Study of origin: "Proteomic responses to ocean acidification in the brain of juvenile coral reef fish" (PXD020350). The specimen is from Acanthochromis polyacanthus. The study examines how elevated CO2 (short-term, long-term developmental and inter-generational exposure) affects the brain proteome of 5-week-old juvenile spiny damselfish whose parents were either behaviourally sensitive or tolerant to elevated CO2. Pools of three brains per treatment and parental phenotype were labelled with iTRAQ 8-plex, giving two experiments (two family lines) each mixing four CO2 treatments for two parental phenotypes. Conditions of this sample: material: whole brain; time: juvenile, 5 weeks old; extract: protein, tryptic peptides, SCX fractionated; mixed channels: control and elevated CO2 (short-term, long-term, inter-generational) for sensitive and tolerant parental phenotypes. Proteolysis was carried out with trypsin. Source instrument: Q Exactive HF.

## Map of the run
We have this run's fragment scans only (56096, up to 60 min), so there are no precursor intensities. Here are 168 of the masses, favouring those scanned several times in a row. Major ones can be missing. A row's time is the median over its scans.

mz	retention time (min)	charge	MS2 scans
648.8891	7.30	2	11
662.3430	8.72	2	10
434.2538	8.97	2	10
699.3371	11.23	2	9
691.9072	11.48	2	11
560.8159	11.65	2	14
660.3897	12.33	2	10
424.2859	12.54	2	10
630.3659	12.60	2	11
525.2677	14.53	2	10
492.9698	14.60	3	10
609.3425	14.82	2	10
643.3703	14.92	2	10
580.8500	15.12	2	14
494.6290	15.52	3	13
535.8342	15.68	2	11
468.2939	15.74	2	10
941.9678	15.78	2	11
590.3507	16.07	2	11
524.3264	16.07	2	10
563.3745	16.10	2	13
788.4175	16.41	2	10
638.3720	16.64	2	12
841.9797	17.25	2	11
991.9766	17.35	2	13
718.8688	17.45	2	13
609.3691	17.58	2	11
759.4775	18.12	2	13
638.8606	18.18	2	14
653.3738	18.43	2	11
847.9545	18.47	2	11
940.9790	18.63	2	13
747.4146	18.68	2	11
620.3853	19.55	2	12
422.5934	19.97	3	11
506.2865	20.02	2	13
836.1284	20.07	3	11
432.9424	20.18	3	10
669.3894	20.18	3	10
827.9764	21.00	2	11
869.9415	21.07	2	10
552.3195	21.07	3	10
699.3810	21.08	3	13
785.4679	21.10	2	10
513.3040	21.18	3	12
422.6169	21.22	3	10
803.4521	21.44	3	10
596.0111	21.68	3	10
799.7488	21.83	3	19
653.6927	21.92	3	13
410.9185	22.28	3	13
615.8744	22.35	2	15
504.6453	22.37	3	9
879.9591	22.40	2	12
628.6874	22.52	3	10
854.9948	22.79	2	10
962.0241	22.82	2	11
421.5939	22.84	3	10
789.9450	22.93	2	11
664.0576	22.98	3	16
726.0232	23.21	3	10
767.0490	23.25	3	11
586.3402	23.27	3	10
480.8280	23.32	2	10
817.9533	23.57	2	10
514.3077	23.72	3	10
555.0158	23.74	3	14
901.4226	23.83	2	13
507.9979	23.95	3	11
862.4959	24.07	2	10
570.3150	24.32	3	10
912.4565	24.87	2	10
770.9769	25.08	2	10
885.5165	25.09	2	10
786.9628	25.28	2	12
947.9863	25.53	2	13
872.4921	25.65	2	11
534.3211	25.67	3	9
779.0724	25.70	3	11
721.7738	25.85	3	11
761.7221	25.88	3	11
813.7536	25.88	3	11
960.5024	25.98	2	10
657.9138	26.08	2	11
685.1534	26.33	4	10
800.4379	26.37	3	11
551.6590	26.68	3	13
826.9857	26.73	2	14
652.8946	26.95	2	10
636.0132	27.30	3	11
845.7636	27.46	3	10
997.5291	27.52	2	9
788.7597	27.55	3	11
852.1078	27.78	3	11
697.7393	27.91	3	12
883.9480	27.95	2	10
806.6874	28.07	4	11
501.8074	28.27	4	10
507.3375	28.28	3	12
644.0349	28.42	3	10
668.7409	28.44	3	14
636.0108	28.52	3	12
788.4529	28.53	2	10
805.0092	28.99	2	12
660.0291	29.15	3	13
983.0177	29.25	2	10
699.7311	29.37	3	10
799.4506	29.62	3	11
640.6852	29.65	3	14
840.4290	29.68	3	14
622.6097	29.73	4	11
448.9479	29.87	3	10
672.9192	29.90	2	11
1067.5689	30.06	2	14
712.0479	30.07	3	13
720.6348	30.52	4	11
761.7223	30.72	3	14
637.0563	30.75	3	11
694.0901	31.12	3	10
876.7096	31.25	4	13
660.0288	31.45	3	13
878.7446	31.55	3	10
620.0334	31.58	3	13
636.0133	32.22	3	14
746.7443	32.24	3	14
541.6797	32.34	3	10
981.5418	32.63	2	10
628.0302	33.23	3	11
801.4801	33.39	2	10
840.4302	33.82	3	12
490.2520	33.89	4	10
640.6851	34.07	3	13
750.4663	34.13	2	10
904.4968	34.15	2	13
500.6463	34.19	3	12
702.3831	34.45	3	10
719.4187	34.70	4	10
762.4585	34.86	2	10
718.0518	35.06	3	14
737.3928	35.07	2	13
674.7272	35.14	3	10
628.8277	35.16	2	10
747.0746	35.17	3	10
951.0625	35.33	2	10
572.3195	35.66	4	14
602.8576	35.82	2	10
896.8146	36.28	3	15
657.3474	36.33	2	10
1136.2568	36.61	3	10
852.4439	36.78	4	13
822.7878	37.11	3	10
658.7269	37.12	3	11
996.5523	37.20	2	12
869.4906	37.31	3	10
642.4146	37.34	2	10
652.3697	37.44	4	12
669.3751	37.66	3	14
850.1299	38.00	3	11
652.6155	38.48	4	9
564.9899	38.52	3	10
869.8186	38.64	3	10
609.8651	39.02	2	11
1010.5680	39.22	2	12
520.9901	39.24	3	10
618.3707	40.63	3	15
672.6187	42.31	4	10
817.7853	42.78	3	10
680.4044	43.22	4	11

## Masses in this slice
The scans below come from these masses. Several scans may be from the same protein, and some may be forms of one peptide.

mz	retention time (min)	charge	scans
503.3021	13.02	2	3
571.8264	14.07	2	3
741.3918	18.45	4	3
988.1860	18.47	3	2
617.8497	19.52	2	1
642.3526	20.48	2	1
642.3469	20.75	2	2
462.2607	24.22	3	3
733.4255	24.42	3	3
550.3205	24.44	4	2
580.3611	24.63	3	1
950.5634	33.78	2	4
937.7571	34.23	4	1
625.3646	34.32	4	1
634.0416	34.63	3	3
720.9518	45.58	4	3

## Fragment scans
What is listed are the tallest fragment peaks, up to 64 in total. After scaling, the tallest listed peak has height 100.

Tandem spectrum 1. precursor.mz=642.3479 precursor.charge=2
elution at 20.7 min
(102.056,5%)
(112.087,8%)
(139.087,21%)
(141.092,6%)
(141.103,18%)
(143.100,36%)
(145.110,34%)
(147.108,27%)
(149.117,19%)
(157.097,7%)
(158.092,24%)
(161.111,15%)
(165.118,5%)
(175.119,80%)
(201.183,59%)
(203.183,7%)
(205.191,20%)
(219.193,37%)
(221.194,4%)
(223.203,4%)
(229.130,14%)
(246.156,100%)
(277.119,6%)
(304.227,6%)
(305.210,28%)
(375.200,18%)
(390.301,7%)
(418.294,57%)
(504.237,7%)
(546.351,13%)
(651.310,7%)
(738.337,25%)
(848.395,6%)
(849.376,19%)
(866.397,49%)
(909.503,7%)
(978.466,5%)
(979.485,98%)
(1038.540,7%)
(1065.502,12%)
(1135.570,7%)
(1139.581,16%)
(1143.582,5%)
Sequence: [+304.2054]-IQSFEEAR, probability 0.99
Fragment assignments:
y(2)+ 246.156
y(1)+ 175.119
b(1)+ 418.294
y(7)+ 866.397
y(6)+ 738.337
y(1)-NH3+ 158.092
y(7)-NH3+ 849.376
y(3)+ 375.200
y(2)-NH3+ 229.130
b(2)+ 546.351
immonium R-NH3 112.087
b(6)+ 1038.540
y(4)+ 504.237
b(5)+ 909.503
a(1)+ 390.301
y(5)+ 651.310
internal FE 277.119
y(7)-H2O+ 848.395
immonium E 102.056

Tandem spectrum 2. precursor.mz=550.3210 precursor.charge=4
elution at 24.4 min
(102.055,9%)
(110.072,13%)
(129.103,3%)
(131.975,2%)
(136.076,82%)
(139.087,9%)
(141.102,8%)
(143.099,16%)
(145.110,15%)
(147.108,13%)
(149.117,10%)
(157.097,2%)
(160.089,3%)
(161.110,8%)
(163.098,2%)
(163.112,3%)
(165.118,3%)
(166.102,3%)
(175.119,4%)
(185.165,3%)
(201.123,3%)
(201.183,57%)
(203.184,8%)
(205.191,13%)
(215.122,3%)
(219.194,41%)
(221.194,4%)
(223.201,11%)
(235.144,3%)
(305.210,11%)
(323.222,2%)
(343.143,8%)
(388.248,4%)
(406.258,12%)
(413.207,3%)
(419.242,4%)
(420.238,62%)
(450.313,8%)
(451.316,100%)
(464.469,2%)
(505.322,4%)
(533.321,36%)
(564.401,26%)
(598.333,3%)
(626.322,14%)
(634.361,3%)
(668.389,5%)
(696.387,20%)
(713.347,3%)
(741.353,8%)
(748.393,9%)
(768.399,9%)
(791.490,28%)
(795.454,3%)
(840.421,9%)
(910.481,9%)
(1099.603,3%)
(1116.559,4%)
Sequence: [+304.2054]-DLYVDGRPSVEVLK[+304.2054], probability 0.99
Fragment assignments:
y(1)+ 451.316
immonium Y 136.076
b(1)+ 420.238
b(2)+ 533.321
y(2)+ 564.401
b(3)+ 696.387
cleaved tag 305.210
immonium E 102.055
b(11)++ 768.399
b(5)+ 910.481
a(3)+ 668.389
a(2)+ 505.322
y(4)-NH3++ 388.248
b(4)+ 795.454

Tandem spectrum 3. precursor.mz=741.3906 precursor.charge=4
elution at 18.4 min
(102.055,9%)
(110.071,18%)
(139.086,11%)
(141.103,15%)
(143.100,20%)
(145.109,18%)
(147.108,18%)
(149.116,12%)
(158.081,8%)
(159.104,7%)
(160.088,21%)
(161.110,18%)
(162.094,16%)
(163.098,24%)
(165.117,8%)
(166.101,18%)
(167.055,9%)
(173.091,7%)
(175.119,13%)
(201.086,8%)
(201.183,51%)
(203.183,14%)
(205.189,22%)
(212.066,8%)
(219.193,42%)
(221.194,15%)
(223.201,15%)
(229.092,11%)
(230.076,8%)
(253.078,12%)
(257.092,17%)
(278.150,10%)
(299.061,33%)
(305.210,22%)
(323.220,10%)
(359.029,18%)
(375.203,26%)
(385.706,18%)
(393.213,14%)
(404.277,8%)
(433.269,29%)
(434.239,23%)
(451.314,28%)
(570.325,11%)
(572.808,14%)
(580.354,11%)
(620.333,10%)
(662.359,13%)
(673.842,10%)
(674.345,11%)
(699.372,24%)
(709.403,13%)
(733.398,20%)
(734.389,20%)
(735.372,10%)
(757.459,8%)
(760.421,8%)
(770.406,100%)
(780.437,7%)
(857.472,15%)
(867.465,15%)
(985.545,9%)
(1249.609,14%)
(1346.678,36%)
Sequence: [+304.2054]-QHEAPPPTINNLPPDK[+304.2054]N[+0.9840]GTNQA, probability 0.65; else [+304.2054]-QHEAPPPTINNLPPDK[+304.2054]NGTN[+0.9840]QA, probability 0.10; else [+304.2054]-QHEAPPPTINNLPPDK[+304.2054]NGTNQ[+0.9840]A, probability 0.05; else none of these, probability 0.20
Fragment assignments for the leading candidate:
b(4)+ 770.406
y(10)+ 1346.678
b(1)+ 433.269
b(3)+ 699.372
b(5)++ 434.239
cleaved tag 305.210
b(4)++ 385.706
immonium H 110.071
b(5)+ 867.465
b(13)++ 857.472
b(8)-H2O++ 572.808
internal PPPT 393.213
y(9)+ 1249.609
b(2)+ 570.325
y(10)++ isotope 674.345
y(10)++ 673.842
internal PPPTIN 620.333
immonium E 102.055
y(2)-NH3+ 201.086

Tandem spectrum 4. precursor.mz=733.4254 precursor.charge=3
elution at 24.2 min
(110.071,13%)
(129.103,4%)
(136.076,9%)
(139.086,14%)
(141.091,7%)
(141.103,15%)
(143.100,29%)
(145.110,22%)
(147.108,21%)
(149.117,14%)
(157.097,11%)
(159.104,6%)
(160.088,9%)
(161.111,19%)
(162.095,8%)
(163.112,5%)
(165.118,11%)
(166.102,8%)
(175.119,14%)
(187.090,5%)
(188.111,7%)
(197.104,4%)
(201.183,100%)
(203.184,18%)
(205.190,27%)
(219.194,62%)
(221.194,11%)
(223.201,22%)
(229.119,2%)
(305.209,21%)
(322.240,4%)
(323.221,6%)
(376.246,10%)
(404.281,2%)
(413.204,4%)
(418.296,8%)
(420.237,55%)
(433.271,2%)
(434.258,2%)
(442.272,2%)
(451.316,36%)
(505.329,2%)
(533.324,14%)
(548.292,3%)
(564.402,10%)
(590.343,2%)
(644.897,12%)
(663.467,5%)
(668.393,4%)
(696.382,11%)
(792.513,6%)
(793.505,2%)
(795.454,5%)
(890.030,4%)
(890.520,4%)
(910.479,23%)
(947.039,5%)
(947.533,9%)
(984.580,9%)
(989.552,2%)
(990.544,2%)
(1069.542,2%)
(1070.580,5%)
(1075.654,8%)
The same neutral mass as scan 2, in a different charge state and at about the same time. The peaks in common include that scan's b(1)+, b(2)+, b(3)+, b(4)+, b(5)+, y(1)+ and y(2)+.
Sequence: [+304.2054]-DLYVDGRPSVEVLK[+304.2054], probability 0.99
Fragment assignments:
b(1)+ 420.237
y(1)+ 451.316
b(5)+ 910.479
cleaved tag 305.209
b(2)+ 533.324
y(9)++ 644.897
b(3)+ 696.382
y(2)+ 564.402
immonium Y 136.076
y(7)+ 1075.654
y(4)+ 792.513
y(3)+ 663.467
b(4)+ 795.454
internal PSVE 413.204
y(13)++ 890.030
a(3)+ 668.393
a(2)+ 505.329

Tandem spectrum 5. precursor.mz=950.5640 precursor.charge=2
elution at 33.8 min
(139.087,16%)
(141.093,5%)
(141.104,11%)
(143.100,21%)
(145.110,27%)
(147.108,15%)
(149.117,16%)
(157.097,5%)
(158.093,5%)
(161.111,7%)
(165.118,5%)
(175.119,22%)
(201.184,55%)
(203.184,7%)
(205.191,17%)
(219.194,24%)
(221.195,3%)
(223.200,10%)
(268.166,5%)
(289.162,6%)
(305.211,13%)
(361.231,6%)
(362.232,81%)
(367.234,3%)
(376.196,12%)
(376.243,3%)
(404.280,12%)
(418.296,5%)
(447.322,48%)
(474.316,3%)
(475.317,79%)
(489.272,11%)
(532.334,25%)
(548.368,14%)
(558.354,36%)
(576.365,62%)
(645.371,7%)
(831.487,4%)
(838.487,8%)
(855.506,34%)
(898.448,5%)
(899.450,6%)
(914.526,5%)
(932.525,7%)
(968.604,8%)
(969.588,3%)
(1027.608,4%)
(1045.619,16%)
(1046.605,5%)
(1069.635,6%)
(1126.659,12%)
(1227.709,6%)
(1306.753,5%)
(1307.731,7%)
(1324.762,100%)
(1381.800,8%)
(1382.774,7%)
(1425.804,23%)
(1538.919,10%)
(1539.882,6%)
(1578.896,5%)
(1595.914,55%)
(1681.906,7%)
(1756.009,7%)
Sequence: [+304.2054]-GLTPTGTLPLGVLSGGR, probability 0.99
Fragment assignments:
y(14)+ 1324.762
b(1)+ 362.232
b(2)+ 475.317
b(3)+ 576.365
a(2)+ 447.322
b(3)-H2O+ 558.354
y(9)+ 855.506
y(15)+ 1425.804
y(1)+ 175.119
b(8)+ 1045.619
a(3)+ 548.368
cleaved tag 305.211
y(12)+ 1126.659
y(4)+ 376.196
y(5)+ 489.272
y(10)+ 968.604
y(9)-NH3+ 838.487
y(7)+ 645.371
b(7)+ 932.525
y(14)-NH3+ 1307.731
y(13)+ 1227.709
y(3)+ 289.162
y(11)+ 1069.635
y(1)-NH3+ 158.093
internal PLG 268.166
b(7)-H2O+ 914.526
internal GV 157.097
y(14)-H2O+ 1306.753
b(8)-H2O+ 1027.608
b(6)+ 831.487
internal PLGV 367.234

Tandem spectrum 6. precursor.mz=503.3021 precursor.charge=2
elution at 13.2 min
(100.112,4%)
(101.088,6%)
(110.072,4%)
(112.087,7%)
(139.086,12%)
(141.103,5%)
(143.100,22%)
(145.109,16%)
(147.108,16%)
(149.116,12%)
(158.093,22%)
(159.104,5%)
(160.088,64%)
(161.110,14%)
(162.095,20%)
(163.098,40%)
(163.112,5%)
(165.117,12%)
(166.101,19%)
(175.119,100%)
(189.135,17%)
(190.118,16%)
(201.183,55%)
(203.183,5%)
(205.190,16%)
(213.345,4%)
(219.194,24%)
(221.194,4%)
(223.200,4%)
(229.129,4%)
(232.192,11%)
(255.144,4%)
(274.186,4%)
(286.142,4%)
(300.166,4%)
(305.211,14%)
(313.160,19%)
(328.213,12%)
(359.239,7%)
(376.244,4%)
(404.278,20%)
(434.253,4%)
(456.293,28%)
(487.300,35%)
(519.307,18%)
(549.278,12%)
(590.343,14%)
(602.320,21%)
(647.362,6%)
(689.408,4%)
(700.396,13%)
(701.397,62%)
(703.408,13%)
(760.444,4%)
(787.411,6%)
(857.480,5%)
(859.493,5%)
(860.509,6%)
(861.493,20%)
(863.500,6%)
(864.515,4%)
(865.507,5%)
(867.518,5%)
Sequence: [+304.2054]-VDAVAAR, probability 0.99
Fragment assignments:
y(1)+ 175.119
y(5)+ 487.300
y(1)-NH3+ 158.093
y(6)+ 602.320
b(1)+ 404.278
b(2)+ 519.307
b(3)+ 590.343
cleaved tag 305.211
immonium R-NH3 112.087
y(3)-NH3+ 300.166
b(4)+ 689.408
y(2)-NH3+ 229.129
b(5)+ 760.444

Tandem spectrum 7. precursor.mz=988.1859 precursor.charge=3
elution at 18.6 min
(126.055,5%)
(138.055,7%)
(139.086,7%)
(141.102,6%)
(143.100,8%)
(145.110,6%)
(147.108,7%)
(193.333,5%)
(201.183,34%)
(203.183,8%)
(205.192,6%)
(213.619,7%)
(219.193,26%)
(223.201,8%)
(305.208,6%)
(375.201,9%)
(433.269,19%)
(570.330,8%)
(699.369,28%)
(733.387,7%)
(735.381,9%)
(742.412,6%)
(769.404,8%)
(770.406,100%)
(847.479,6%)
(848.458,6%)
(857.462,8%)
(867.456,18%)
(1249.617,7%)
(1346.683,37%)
Sequence: [+304.2054]-QHEAPPPTINNLPPDK[+304.2054]N[+0.9840]GTNQA, probability 0.75; else [+304.2054]-QHEAPPPTINNLPPDK[+304.2054]NGTN[+0.9840]QA, probability 0.10; else none of these, probability 0.15
Fragment assignments for the leading candidate:
b(4)+ 770.406
y(10)+ 1346.683
b(3)+ 699.369
b(1)+ 433.269
b(5)+ 867.456
b(13)++ 857.462
b(2)+ 570.330
y(9)+ 1249.617
b(13)-H2O++ 848.458
a(4)+ 742.412

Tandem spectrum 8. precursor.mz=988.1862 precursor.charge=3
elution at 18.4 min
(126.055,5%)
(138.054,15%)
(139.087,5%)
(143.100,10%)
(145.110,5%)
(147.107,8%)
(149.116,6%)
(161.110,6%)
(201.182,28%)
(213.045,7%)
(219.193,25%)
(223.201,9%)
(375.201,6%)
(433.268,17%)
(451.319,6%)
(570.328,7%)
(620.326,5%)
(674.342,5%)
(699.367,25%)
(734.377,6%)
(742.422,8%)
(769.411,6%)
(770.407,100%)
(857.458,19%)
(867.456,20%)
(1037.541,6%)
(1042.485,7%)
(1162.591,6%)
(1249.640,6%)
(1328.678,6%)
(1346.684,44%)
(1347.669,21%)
Sequence: [+304.2054]-QHEAPPPTINNLPPDK[+304.2054]N[+0.9840]GTNQA, probability 0.70; else [+304.2054]-QHEAPPPTINNLPPDK[+304.2054]NGTN[+0.9840]QA, probability 0.10; else none of these, probability 0.20
Fragment assignments for the leading candidate:
b(4)+ 770.407
y(10)+ 1346.684
b(3)+ 699.367
b(5)+ 867.456
b(13)++ 857.458
b(1)+ 433.268
b(2)+ 570.328
y(7)+ 1037.541
b(8)+ 1162.591
y(9)+ 1249.640
y(10)-H2O+ 1328.678

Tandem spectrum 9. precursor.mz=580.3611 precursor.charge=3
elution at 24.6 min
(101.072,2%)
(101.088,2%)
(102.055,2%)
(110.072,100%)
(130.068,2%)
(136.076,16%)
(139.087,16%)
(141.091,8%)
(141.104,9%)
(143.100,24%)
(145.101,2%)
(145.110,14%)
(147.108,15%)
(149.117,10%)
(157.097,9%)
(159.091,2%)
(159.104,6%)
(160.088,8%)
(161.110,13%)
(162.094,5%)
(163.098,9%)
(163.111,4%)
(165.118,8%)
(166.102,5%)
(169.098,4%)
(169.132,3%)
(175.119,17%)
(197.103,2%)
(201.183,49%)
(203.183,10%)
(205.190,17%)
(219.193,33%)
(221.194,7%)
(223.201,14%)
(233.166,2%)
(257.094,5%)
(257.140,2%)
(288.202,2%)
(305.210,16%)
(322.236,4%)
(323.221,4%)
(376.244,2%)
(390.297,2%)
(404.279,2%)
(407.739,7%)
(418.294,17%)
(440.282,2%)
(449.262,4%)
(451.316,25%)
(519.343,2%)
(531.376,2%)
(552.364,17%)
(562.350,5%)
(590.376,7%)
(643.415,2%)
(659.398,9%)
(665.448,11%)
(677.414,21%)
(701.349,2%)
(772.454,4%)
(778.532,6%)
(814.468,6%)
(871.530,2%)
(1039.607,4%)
Sequence: [+304.2054]-LTASHFLLTK[+304.2054], probability 0.99
Fragment assignments:
immonium H 110.072
y(1)+ 451.316
b(4)+ 677.414
y(2)+ 552.364
b(1)+ 418.294
cleaved tag 305.210
y(3)+ 665.448
b(4)-H2O+ 659.398
b(3)+ 590.376
b(5)++ 407.739
y(4)+ 778.532
b(5)+ 814.468
a(1)+ 390.297
b(2)+ 519.343

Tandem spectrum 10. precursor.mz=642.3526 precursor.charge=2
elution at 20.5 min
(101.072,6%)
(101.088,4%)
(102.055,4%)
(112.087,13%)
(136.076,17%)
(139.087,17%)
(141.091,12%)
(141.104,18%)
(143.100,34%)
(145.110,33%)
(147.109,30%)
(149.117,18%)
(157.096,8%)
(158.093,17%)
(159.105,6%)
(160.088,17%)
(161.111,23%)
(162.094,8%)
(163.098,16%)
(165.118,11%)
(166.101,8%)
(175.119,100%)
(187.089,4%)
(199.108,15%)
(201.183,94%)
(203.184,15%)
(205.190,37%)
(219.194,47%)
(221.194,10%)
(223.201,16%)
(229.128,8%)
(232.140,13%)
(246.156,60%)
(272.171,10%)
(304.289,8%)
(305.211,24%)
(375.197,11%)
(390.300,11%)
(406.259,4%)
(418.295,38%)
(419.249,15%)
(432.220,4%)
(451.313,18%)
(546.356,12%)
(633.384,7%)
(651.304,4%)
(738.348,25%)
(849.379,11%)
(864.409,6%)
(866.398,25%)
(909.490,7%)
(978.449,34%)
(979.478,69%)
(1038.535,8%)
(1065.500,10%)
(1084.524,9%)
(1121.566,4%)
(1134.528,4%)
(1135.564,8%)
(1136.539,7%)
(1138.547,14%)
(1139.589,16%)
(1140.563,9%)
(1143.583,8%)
The same precursor as scan 1 and at about the same time. Shared peaks include that scan's b(5)+, b(6)+, y(1)+, y(2)+, y(3)+, y(5)+, y(6)+ and y(7)+.
Sequence: [+304.2054]-IQSFEEAR, probability 0.90
Fragment assignments:
y(1)+ 175.119
y(2)+ 246.156
b(1)+ 418.295
y(6)+ 738.348
y(7)+ 866.398
cleaved tag 305.211
y(1)-NH3+ 158.093
immonium R-NH3 112.087
b(2)+ 546.356
y(7)-NH3+ 849.379
y(3)+ 375.197
a(1)+ 390.300
b(6)+ 1038.535
y(2)-NH3+ 229.128
b(3)+ 633.384
b(5)+ 909.490
immonium Q 101.072
y(5)+ 651.304
immonium E 102.055

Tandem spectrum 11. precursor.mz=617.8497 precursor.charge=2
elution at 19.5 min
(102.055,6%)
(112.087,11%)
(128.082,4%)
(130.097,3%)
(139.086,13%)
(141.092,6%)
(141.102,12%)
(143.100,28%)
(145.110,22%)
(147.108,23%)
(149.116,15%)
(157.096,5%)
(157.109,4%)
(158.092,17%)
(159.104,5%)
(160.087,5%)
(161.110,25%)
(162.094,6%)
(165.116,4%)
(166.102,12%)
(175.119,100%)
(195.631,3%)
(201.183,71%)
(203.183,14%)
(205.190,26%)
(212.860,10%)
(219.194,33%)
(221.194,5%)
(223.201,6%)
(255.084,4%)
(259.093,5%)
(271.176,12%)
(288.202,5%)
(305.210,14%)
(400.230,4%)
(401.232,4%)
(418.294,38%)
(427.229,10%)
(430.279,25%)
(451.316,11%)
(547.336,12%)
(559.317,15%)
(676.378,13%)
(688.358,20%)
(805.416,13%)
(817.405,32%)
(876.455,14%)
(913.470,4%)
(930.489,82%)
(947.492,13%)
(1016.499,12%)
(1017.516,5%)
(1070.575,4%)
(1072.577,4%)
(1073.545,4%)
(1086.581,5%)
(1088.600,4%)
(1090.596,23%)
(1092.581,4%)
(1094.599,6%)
Sequence: [+304.2054]-LEEEAALR, probability 0.99
Fragment assignments:
y(1)+ 175.119
b(1)+ 418.294
y(7)+ 817.405
y(4)+ 430.279
y(6)+ 688.358
y(1)-NH3+ 158.092
y(5)+ 559.317
cleaved tag 305.210
b(5)+ 876.455
b(3)+ 676.378
b(6)+ 947.492
b(4)+ 805.416
b(2)+ 547.336
y(2)-NH3+ 271.176
immonium R-NH3 112.087
immonium E 102.055
y(2)+ 288.202
y(1)-H2O+ 157.109

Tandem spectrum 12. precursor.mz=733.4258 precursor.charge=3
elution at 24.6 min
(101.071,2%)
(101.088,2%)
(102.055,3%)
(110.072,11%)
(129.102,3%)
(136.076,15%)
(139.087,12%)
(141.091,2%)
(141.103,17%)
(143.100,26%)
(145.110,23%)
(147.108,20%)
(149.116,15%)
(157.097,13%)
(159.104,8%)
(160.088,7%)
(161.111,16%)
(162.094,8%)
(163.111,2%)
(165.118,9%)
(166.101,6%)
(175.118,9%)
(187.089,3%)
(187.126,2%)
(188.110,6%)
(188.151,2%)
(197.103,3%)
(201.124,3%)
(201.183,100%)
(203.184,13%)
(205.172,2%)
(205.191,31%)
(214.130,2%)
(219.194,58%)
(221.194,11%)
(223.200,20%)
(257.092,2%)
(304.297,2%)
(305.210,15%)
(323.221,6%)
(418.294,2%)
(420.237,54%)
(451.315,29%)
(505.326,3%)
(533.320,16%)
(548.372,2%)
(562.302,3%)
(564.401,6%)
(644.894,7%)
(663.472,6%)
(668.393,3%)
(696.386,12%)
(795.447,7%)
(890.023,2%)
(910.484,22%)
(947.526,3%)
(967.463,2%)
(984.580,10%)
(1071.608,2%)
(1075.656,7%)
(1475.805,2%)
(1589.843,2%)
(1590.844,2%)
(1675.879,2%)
The same neutral mass as scan 2, in a different charge state and at about the same time. Recurring here: that scan's b(1)+, b(2)+, b(3)+, b(4)+, b(5)+, y(1)+ and y(2)+.
Sequence: [+304.2054]-DLYVDGRPSVEVLK[+304.2054], probability 0.99
Fragment assignments:
b(1)+ 420.237
y(1)+ 451.315
b(5)+ 910.484
b(2)+ 533.320
immonium Y 136.076
cleaved tag 305.210
b(3)+ 696.386
y(7)+ 1075.656
y(9)++ 644.894
b(4)+ 795.447
y(2)+ 564.401
y(3)+ 663.472
b(7)++ 562.302
immonium E 102.055
a(3)+ 668.393
a(2)+ 505.326
y(13)++ 890.023

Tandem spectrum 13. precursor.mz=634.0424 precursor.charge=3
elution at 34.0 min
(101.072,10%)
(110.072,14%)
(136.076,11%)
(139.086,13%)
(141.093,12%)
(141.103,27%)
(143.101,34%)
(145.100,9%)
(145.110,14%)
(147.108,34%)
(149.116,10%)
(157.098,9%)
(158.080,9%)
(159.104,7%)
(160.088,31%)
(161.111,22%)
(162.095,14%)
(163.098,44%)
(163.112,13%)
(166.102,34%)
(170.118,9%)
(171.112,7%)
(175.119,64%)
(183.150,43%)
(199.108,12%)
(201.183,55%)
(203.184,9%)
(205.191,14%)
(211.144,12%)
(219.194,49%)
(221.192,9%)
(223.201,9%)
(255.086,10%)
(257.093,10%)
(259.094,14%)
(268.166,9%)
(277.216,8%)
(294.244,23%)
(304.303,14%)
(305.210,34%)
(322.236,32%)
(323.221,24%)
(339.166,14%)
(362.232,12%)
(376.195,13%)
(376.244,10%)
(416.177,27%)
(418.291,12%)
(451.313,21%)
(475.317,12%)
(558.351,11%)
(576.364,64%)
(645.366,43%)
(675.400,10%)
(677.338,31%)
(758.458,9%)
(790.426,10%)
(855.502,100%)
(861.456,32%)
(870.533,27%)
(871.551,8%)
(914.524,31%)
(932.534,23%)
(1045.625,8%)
Same neutral mass as scan 5, in a different charge state and at about the same time. Shared peaks include that scan's b(2)+, b(3)+, b(7)+, b(8)+, y(1)+, y(4)+, y(7)+ and y(9)+.
Sequence: [+304.2054]-GLTPTGTLPLGVLSGGR, probability 0.99
Fragment assignments:
y(9)+ 855.502
y(1)+ 175.119
b(3)+ 576.364
y(7)+ 645.366
cleaved tag 305.210
b(7)-H2O+ 914.524
b(7)+ 932.534
y(4)+ 376.195
b(2)+ 475.317
b(1)+ 362.232
b(3)-H2O+ 558.351
y(8)+ 758.458
internal PLG 268.166
b(8)+ 1045.625

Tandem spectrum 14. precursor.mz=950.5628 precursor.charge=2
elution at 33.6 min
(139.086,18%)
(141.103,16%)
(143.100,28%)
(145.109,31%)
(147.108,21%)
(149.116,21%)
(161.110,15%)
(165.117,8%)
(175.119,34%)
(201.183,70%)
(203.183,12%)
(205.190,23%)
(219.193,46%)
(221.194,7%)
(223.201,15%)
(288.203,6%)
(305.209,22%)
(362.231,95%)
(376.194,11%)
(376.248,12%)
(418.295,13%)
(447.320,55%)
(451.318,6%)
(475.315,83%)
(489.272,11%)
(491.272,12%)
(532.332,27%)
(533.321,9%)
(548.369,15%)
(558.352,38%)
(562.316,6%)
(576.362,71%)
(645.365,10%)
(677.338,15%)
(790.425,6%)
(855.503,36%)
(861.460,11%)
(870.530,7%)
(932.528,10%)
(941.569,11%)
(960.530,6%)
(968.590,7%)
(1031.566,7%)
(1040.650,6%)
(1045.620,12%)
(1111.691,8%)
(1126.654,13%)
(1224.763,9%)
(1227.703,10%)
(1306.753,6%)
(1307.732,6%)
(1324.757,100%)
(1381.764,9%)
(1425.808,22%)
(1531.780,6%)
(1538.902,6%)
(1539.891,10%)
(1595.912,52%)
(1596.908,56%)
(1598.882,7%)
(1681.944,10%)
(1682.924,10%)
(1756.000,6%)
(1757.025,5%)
The same precursor as scan 5 and at about the same time. Shared peaks include that scan's y(5)+, y(7)+, y(9)+, y(10)+, y(12)+, y(13)+, y(14)+ and y(15)+.
Sequence: [+304.2054]-GLTPTGTLPLGVLSGGR, probability 0.99
Fragment assignments:
y(14)+ 1324.757
b(1)+ 362.231
b(2)+ 475.315
b(3)+ 576.362
a(2)+ 447.320
b(3)-H2O+ 558.352
y(9)+ 855.503
y(1)+ 175.119
y(15)+ 1425.808
a(3)+ 548.369
y(12)+ 1126.654
b(8)+ 1045.620
y(5)+ 489.272
y(4)+ 376.194
prec-H2O++ 941.569
b(7)+ 932.528
y(13)+ 1227.703
y(7)+ 645.365
y(10)+ 968.590
y(14)-NH3+ 1307.732
y(14)-H2O+ 1306.753
y(16)+ 1538.902

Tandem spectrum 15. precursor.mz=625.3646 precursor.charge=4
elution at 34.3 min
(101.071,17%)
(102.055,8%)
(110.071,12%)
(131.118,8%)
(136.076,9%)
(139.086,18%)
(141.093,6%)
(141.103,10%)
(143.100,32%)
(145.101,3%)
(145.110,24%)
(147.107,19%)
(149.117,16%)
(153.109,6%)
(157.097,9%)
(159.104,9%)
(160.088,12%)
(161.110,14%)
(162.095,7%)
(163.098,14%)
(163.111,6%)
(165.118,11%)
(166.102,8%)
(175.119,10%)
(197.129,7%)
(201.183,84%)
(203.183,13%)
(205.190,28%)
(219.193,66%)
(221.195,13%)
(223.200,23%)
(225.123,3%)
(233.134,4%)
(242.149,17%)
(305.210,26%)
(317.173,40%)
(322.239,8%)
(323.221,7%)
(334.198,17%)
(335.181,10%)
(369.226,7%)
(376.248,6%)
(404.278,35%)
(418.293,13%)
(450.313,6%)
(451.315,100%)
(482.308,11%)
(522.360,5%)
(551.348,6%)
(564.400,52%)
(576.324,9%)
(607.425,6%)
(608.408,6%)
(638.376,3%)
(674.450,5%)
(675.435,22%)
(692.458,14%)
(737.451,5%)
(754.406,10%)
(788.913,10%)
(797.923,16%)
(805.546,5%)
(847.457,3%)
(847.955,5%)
Sequence: [+304.2054]-VFSVLREENESVLQLK[+304.2054], probability 0.99
Fragment assignments:
y(1)+ 451.315
y(2)+ 564.400
b(1)+ 404.278
cleaved tag 305.210
y(3)-NH3+ 675.435
immonium Q 101.071
b(11)++ 797.923
y(3)+ 692.458
b(10)++ 754.406
b(11)-H2O++ 788.913
immonium E 102.055
b(2)+ 551.348
b(12)++ isotope 847.955
y(4)+ 805.546
y(3)-H2O+ 674.450
b(4)+ 737.451
b(12)++ 847.457
b(3)+ 638.376

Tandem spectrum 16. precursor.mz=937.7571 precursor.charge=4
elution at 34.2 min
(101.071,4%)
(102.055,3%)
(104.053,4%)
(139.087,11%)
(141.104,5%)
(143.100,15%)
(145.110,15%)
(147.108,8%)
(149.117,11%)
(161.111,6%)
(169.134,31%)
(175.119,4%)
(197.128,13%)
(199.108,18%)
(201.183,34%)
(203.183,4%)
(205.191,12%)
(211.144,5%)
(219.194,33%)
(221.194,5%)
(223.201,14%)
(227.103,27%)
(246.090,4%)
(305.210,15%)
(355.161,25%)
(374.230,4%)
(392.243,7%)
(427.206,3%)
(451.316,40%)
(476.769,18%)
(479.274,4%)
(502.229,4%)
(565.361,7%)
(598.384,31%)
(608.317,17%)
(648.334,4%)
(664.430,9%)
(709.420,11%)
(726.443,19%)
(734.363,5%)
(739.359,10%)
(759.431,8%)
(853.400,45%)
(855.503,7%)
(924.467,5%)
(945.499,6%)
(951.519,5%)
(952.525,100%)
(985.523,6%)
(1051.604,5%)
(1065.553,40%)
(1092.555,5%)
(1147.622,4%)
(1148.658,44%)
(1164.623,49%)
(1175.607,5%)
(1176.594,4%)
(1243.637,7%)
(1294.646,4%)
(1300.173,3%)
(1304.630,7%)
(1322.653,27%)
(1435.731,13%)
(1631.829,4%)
Sequence: unknown
Part of the spectrum fits: [+304.2054]-SSEMNVLVPNK[+304.2054]DGEFTEIPVPEQFK[+304.2054]/4 at m/z 937.51, with y(1)+ 451.316, b(2)+ 479.274, y(2)+ 598.384, b(3)+ 608.317, y(3)+ 726.443, b(4)+ 739.359, b(5)+ 853.400, y(6)+ 1051.604, b(7)+ 1065.553, y(7)+ 1148.658, b(8)+ 1164.623

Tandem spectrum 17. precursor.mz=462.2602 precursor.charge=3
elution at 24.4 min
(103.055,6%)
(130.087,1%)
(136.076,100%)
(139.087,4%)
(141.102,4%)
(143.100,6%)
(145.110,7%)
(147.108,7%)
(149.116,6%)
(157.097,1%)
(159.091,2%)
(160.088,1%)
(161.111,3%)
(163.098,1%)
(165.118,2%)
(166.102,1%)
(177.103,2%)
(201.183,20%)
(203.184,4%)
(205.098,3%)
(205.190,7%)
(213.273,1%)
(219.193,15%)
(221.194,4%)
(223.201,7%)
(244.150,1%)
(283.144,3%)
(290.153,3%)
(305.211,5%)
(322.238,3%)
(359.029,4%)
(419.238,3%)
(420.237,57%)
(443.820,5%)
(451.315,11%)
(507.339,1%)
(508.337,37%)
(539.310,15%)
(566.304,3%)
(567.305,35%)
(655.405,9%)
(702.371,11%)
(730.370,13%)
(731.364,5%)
Sequence: no confident match

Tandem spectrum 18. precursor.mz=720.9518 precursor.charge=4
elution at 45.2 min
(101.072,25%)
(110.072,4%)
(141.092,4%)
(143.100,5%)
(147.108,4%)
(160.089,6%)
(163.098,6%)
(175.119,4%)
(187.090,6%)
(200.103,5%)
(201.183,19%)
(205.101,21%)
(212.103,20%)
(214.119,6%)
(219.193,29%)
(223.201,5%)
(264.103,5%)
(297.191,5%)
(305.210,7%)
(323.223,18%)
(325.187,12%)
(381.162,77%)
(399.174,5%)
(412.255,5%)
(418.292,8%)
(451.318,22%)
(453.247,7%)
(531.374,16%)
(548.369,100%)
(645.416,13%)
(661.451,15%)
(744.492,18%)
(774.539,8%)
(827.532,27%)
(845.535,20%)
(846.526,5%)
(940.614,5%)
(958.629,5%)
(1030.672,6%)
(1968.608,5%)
Sequence: no confident match
Part of the spectrum fits: [+304.2054]-LLGGVTIAQGGVLPNIQAVLLPK[+304.2054]/4 at m/z 720.70, with y(1)+ 451.318, y(2)+ 548.369, y(3)+ 661.451, b(5)+ 744.492, y(4)+ 774.539, b(6)+ 845.535, b(7)+ 958.629

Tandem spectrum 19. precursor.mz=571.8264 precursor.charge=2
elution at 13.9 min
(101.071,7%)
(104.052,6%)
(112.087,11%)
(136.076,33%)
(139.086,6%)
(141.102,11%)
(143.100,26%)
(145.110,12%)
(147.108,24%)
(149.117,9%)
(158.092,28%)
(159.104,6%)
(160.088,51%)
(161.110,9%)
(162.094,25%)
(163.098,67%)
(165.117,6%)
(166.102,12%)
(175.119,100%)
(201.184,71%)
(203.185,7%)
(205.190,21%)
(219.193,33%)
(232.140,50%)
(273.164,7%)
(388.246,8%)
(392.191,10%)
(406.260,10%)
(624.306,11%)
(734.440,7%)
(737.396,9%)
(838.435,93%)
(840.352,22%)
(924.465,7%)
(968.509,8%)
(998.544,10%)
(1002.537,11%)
Sequence: unidentified

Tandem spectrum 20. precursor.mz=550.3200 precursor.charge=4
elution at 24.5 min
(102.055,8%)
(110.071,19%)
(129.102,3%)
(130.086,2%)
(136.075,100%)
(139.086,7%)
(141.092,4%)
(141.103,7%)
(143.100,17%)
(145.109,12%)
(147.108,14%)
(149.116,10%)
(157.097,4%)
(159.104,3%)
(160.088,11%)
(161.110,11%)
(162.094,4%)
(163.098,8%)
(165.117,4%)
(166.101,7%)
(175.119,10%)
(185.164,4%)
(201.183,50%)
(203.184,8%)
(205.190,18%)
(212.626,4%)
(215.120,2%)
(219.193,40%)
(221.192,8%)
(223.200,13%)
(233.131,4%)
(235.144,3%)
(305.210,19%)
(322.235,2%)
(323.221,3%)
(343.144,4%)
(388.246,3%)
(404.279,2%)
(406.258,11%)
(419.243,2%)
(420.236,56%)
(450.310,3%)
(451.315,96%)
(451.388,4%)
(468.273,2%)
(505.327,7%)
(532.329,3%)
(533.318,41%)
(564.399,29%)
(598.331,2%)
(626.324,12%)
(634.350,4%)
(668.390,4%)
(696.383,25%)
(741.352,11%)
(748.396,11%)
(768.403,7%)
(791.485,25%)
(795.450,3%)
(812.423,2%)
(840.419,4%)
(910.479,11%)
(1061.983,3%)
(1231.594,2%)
The same neutral mass as scan 4, at another charge and at about the same time. Recurring here: that scan's b(1)+, b(2)+, b(3)+, b(4)+, b(5)+, y(1)+ and y(2)+.
Sequence: [+304.2054]-DLYVDGRPSVEVLK[+304.2054], probability 0.99
Fragment assignments:
immonium Y 136.075
y(1)+ 451.315
b(1)+ 420.236
b(2)+ 533.318
y(2)+ 564.399
b(3)+ 696.383
cleaved tag 305.210
b(5)+ 910.479
immonium E 102.055
b(11)++ 768.403
a(2)+ 505.327
a(3)+ 668.390
y(4)-NH3++ 388.246
b(4)+ 795.450

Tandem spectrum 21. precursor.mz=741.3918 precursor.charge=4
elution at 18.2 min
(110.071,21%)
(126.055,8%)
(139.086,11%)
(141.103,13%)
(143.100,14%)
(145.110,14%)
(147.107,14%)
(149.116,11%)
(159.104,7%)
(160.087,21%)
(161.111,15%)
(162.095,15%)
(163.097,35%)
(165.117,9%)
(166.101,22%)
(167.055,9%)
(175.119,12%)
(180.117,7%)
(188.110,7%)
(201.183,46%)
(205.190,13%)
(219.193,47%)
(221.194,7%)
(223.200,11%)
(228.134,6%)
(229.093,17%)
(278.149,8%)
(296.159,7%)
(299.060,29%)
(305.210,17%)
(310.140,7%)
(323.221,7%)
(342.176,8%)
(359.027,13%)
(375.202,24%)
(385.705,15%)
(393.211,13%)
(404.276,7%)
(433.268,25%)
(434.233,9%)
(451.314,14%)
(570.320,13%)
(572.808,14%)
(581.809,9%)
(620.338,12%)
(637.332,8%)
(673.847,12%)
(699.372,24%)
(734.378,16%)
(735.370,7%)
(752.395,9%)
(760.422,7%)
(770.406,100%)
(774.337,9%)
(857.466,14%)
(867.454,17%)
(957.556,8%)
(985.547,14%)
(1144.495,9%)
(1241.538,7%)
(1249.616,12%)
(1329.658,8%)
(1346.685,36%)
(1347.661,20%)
Sequence: [+304.2054]-QHEAPPPTINNLPPDK[+304.2054]N[+0.9840]GTNQA, probability 0.65; else [+304.2054]-QHEAPPPTINNLPPDK[+304.2054]NGTN[+0.9840]QA, probability 0.10; else [+304.2054]-QHEAPPPTINNLPPDK[+304.2054]NGTNQ[+0.9840]A, probability 0.05; else none of these, probability 0.20
Fragment assignments for the leading candidate:
b(4)+ 770.406
y(10)+ 1346.685
b(1)+ 433.268
b(3)+ 699.372
immonium H 110.071
cleaved tag 305.210
b(5)+ 867.454
b(4)++ 385.705
b(8)-H2O++ 572.808
b(13)++ 857.466
internal PPPT 393.211
b(2)+ 570.320
internal PPPTIN 620.338
y(10)++ 673.847
y(9)+ 1249.616
b(5)++ 434.233
b(11)++ 752.395
b(8)++ 581.809
internal INN 342.176
internal PPT-H2O 278.149
y(10)-NH3+ 1329.658
internal PPD 310.140
internal PPT 296.159

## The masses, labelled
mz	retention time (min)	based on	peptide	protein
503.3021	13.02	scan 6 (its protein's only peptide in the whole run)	[+304.2054]-VDAVAAR	Charged multivesicular body protein 1B (A0A3Q1FSX6) (rests on one peptide)
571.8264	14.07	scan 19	unknown	-
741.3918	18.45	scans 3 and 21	[+304.2054]-QHEAPPPTINNLPPDK[+304.2054]N[+0.9840]GTNQA (uncertain)	Serine/threonine-protein phosphatase (A0A3Q1FGA5), if the peptide is right
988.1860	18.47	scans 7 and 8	[+304.2054]-QHEAPPPTINNLPPDK[+304.2054]N[+0.9840]GTNQA (uncertain)	Serine/threonine-protein phosphatase (A0A3Q1FGA5)
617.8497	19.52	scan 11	[+304.2054]-LEEEAALR	Serine/threonine-protein phosphatase (A0A3Q1FGA5)
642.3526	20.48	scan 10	[+304.2054]-IQSFEEAR	Serine/threonine-protein phosphatase (A0A3Q1FGA5)
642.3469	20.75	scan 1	[+304.2054]-IQSFEEAR	Serine/threonine-protein phosphatase (A0A3Q1FGA5)
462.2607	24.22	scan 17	unknown	-
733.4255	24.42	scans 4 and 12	[+304.2054]-DLYVDGRPSVEVLK[+304.2054]	Serine/threonine-protein phosphatase (A0A3Q1FGA5)
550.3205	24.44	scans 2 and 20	[+304.2054]-DLYVDGRPSVEVLK[+304.2054]	Serine/threonine-protein phosphatase (A0A3Q1FGA5)
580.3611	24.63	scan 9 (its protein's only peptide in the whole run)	[+304.2054]-LTASHFLLTK[+304.2054]	Rab GTPase-binding effector protein 1 (A0A3Q1GB70) (rests on one peptide)
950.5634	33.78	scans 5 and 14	[+304.2054]-GLTPTGTLPLGVLSGGR	Serine/threonine-protein phosphatase (A0A3Q1FGA5)
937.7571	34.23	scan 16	unknown	-
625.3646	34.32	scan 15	[+304.2054]-VFSVLREENESVLQLK[+304.2054]	Serine/threonine-protein phosphatase (A0A3Q1FGA5)
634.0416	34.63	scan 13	[+304.2054]-GLTPTGTLPLGVLSGGR	Serine/threonine-protein phosphatase (A0A3Q1FGA5)
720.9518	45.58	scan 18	unknown	-

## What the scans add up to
- Scans 1, 2, 3, 4, 5, 7, 10, 11, 12, 13, 14, 15 and 20: 6 peptides of Serine/threonine-protein phosphatase (A0A3Q1FGA5). These scans cover residues 31-44, 53-60, 407-439, 464-471 and 488-509 of its 509 residues. Scans 8 and 21 may belong here too.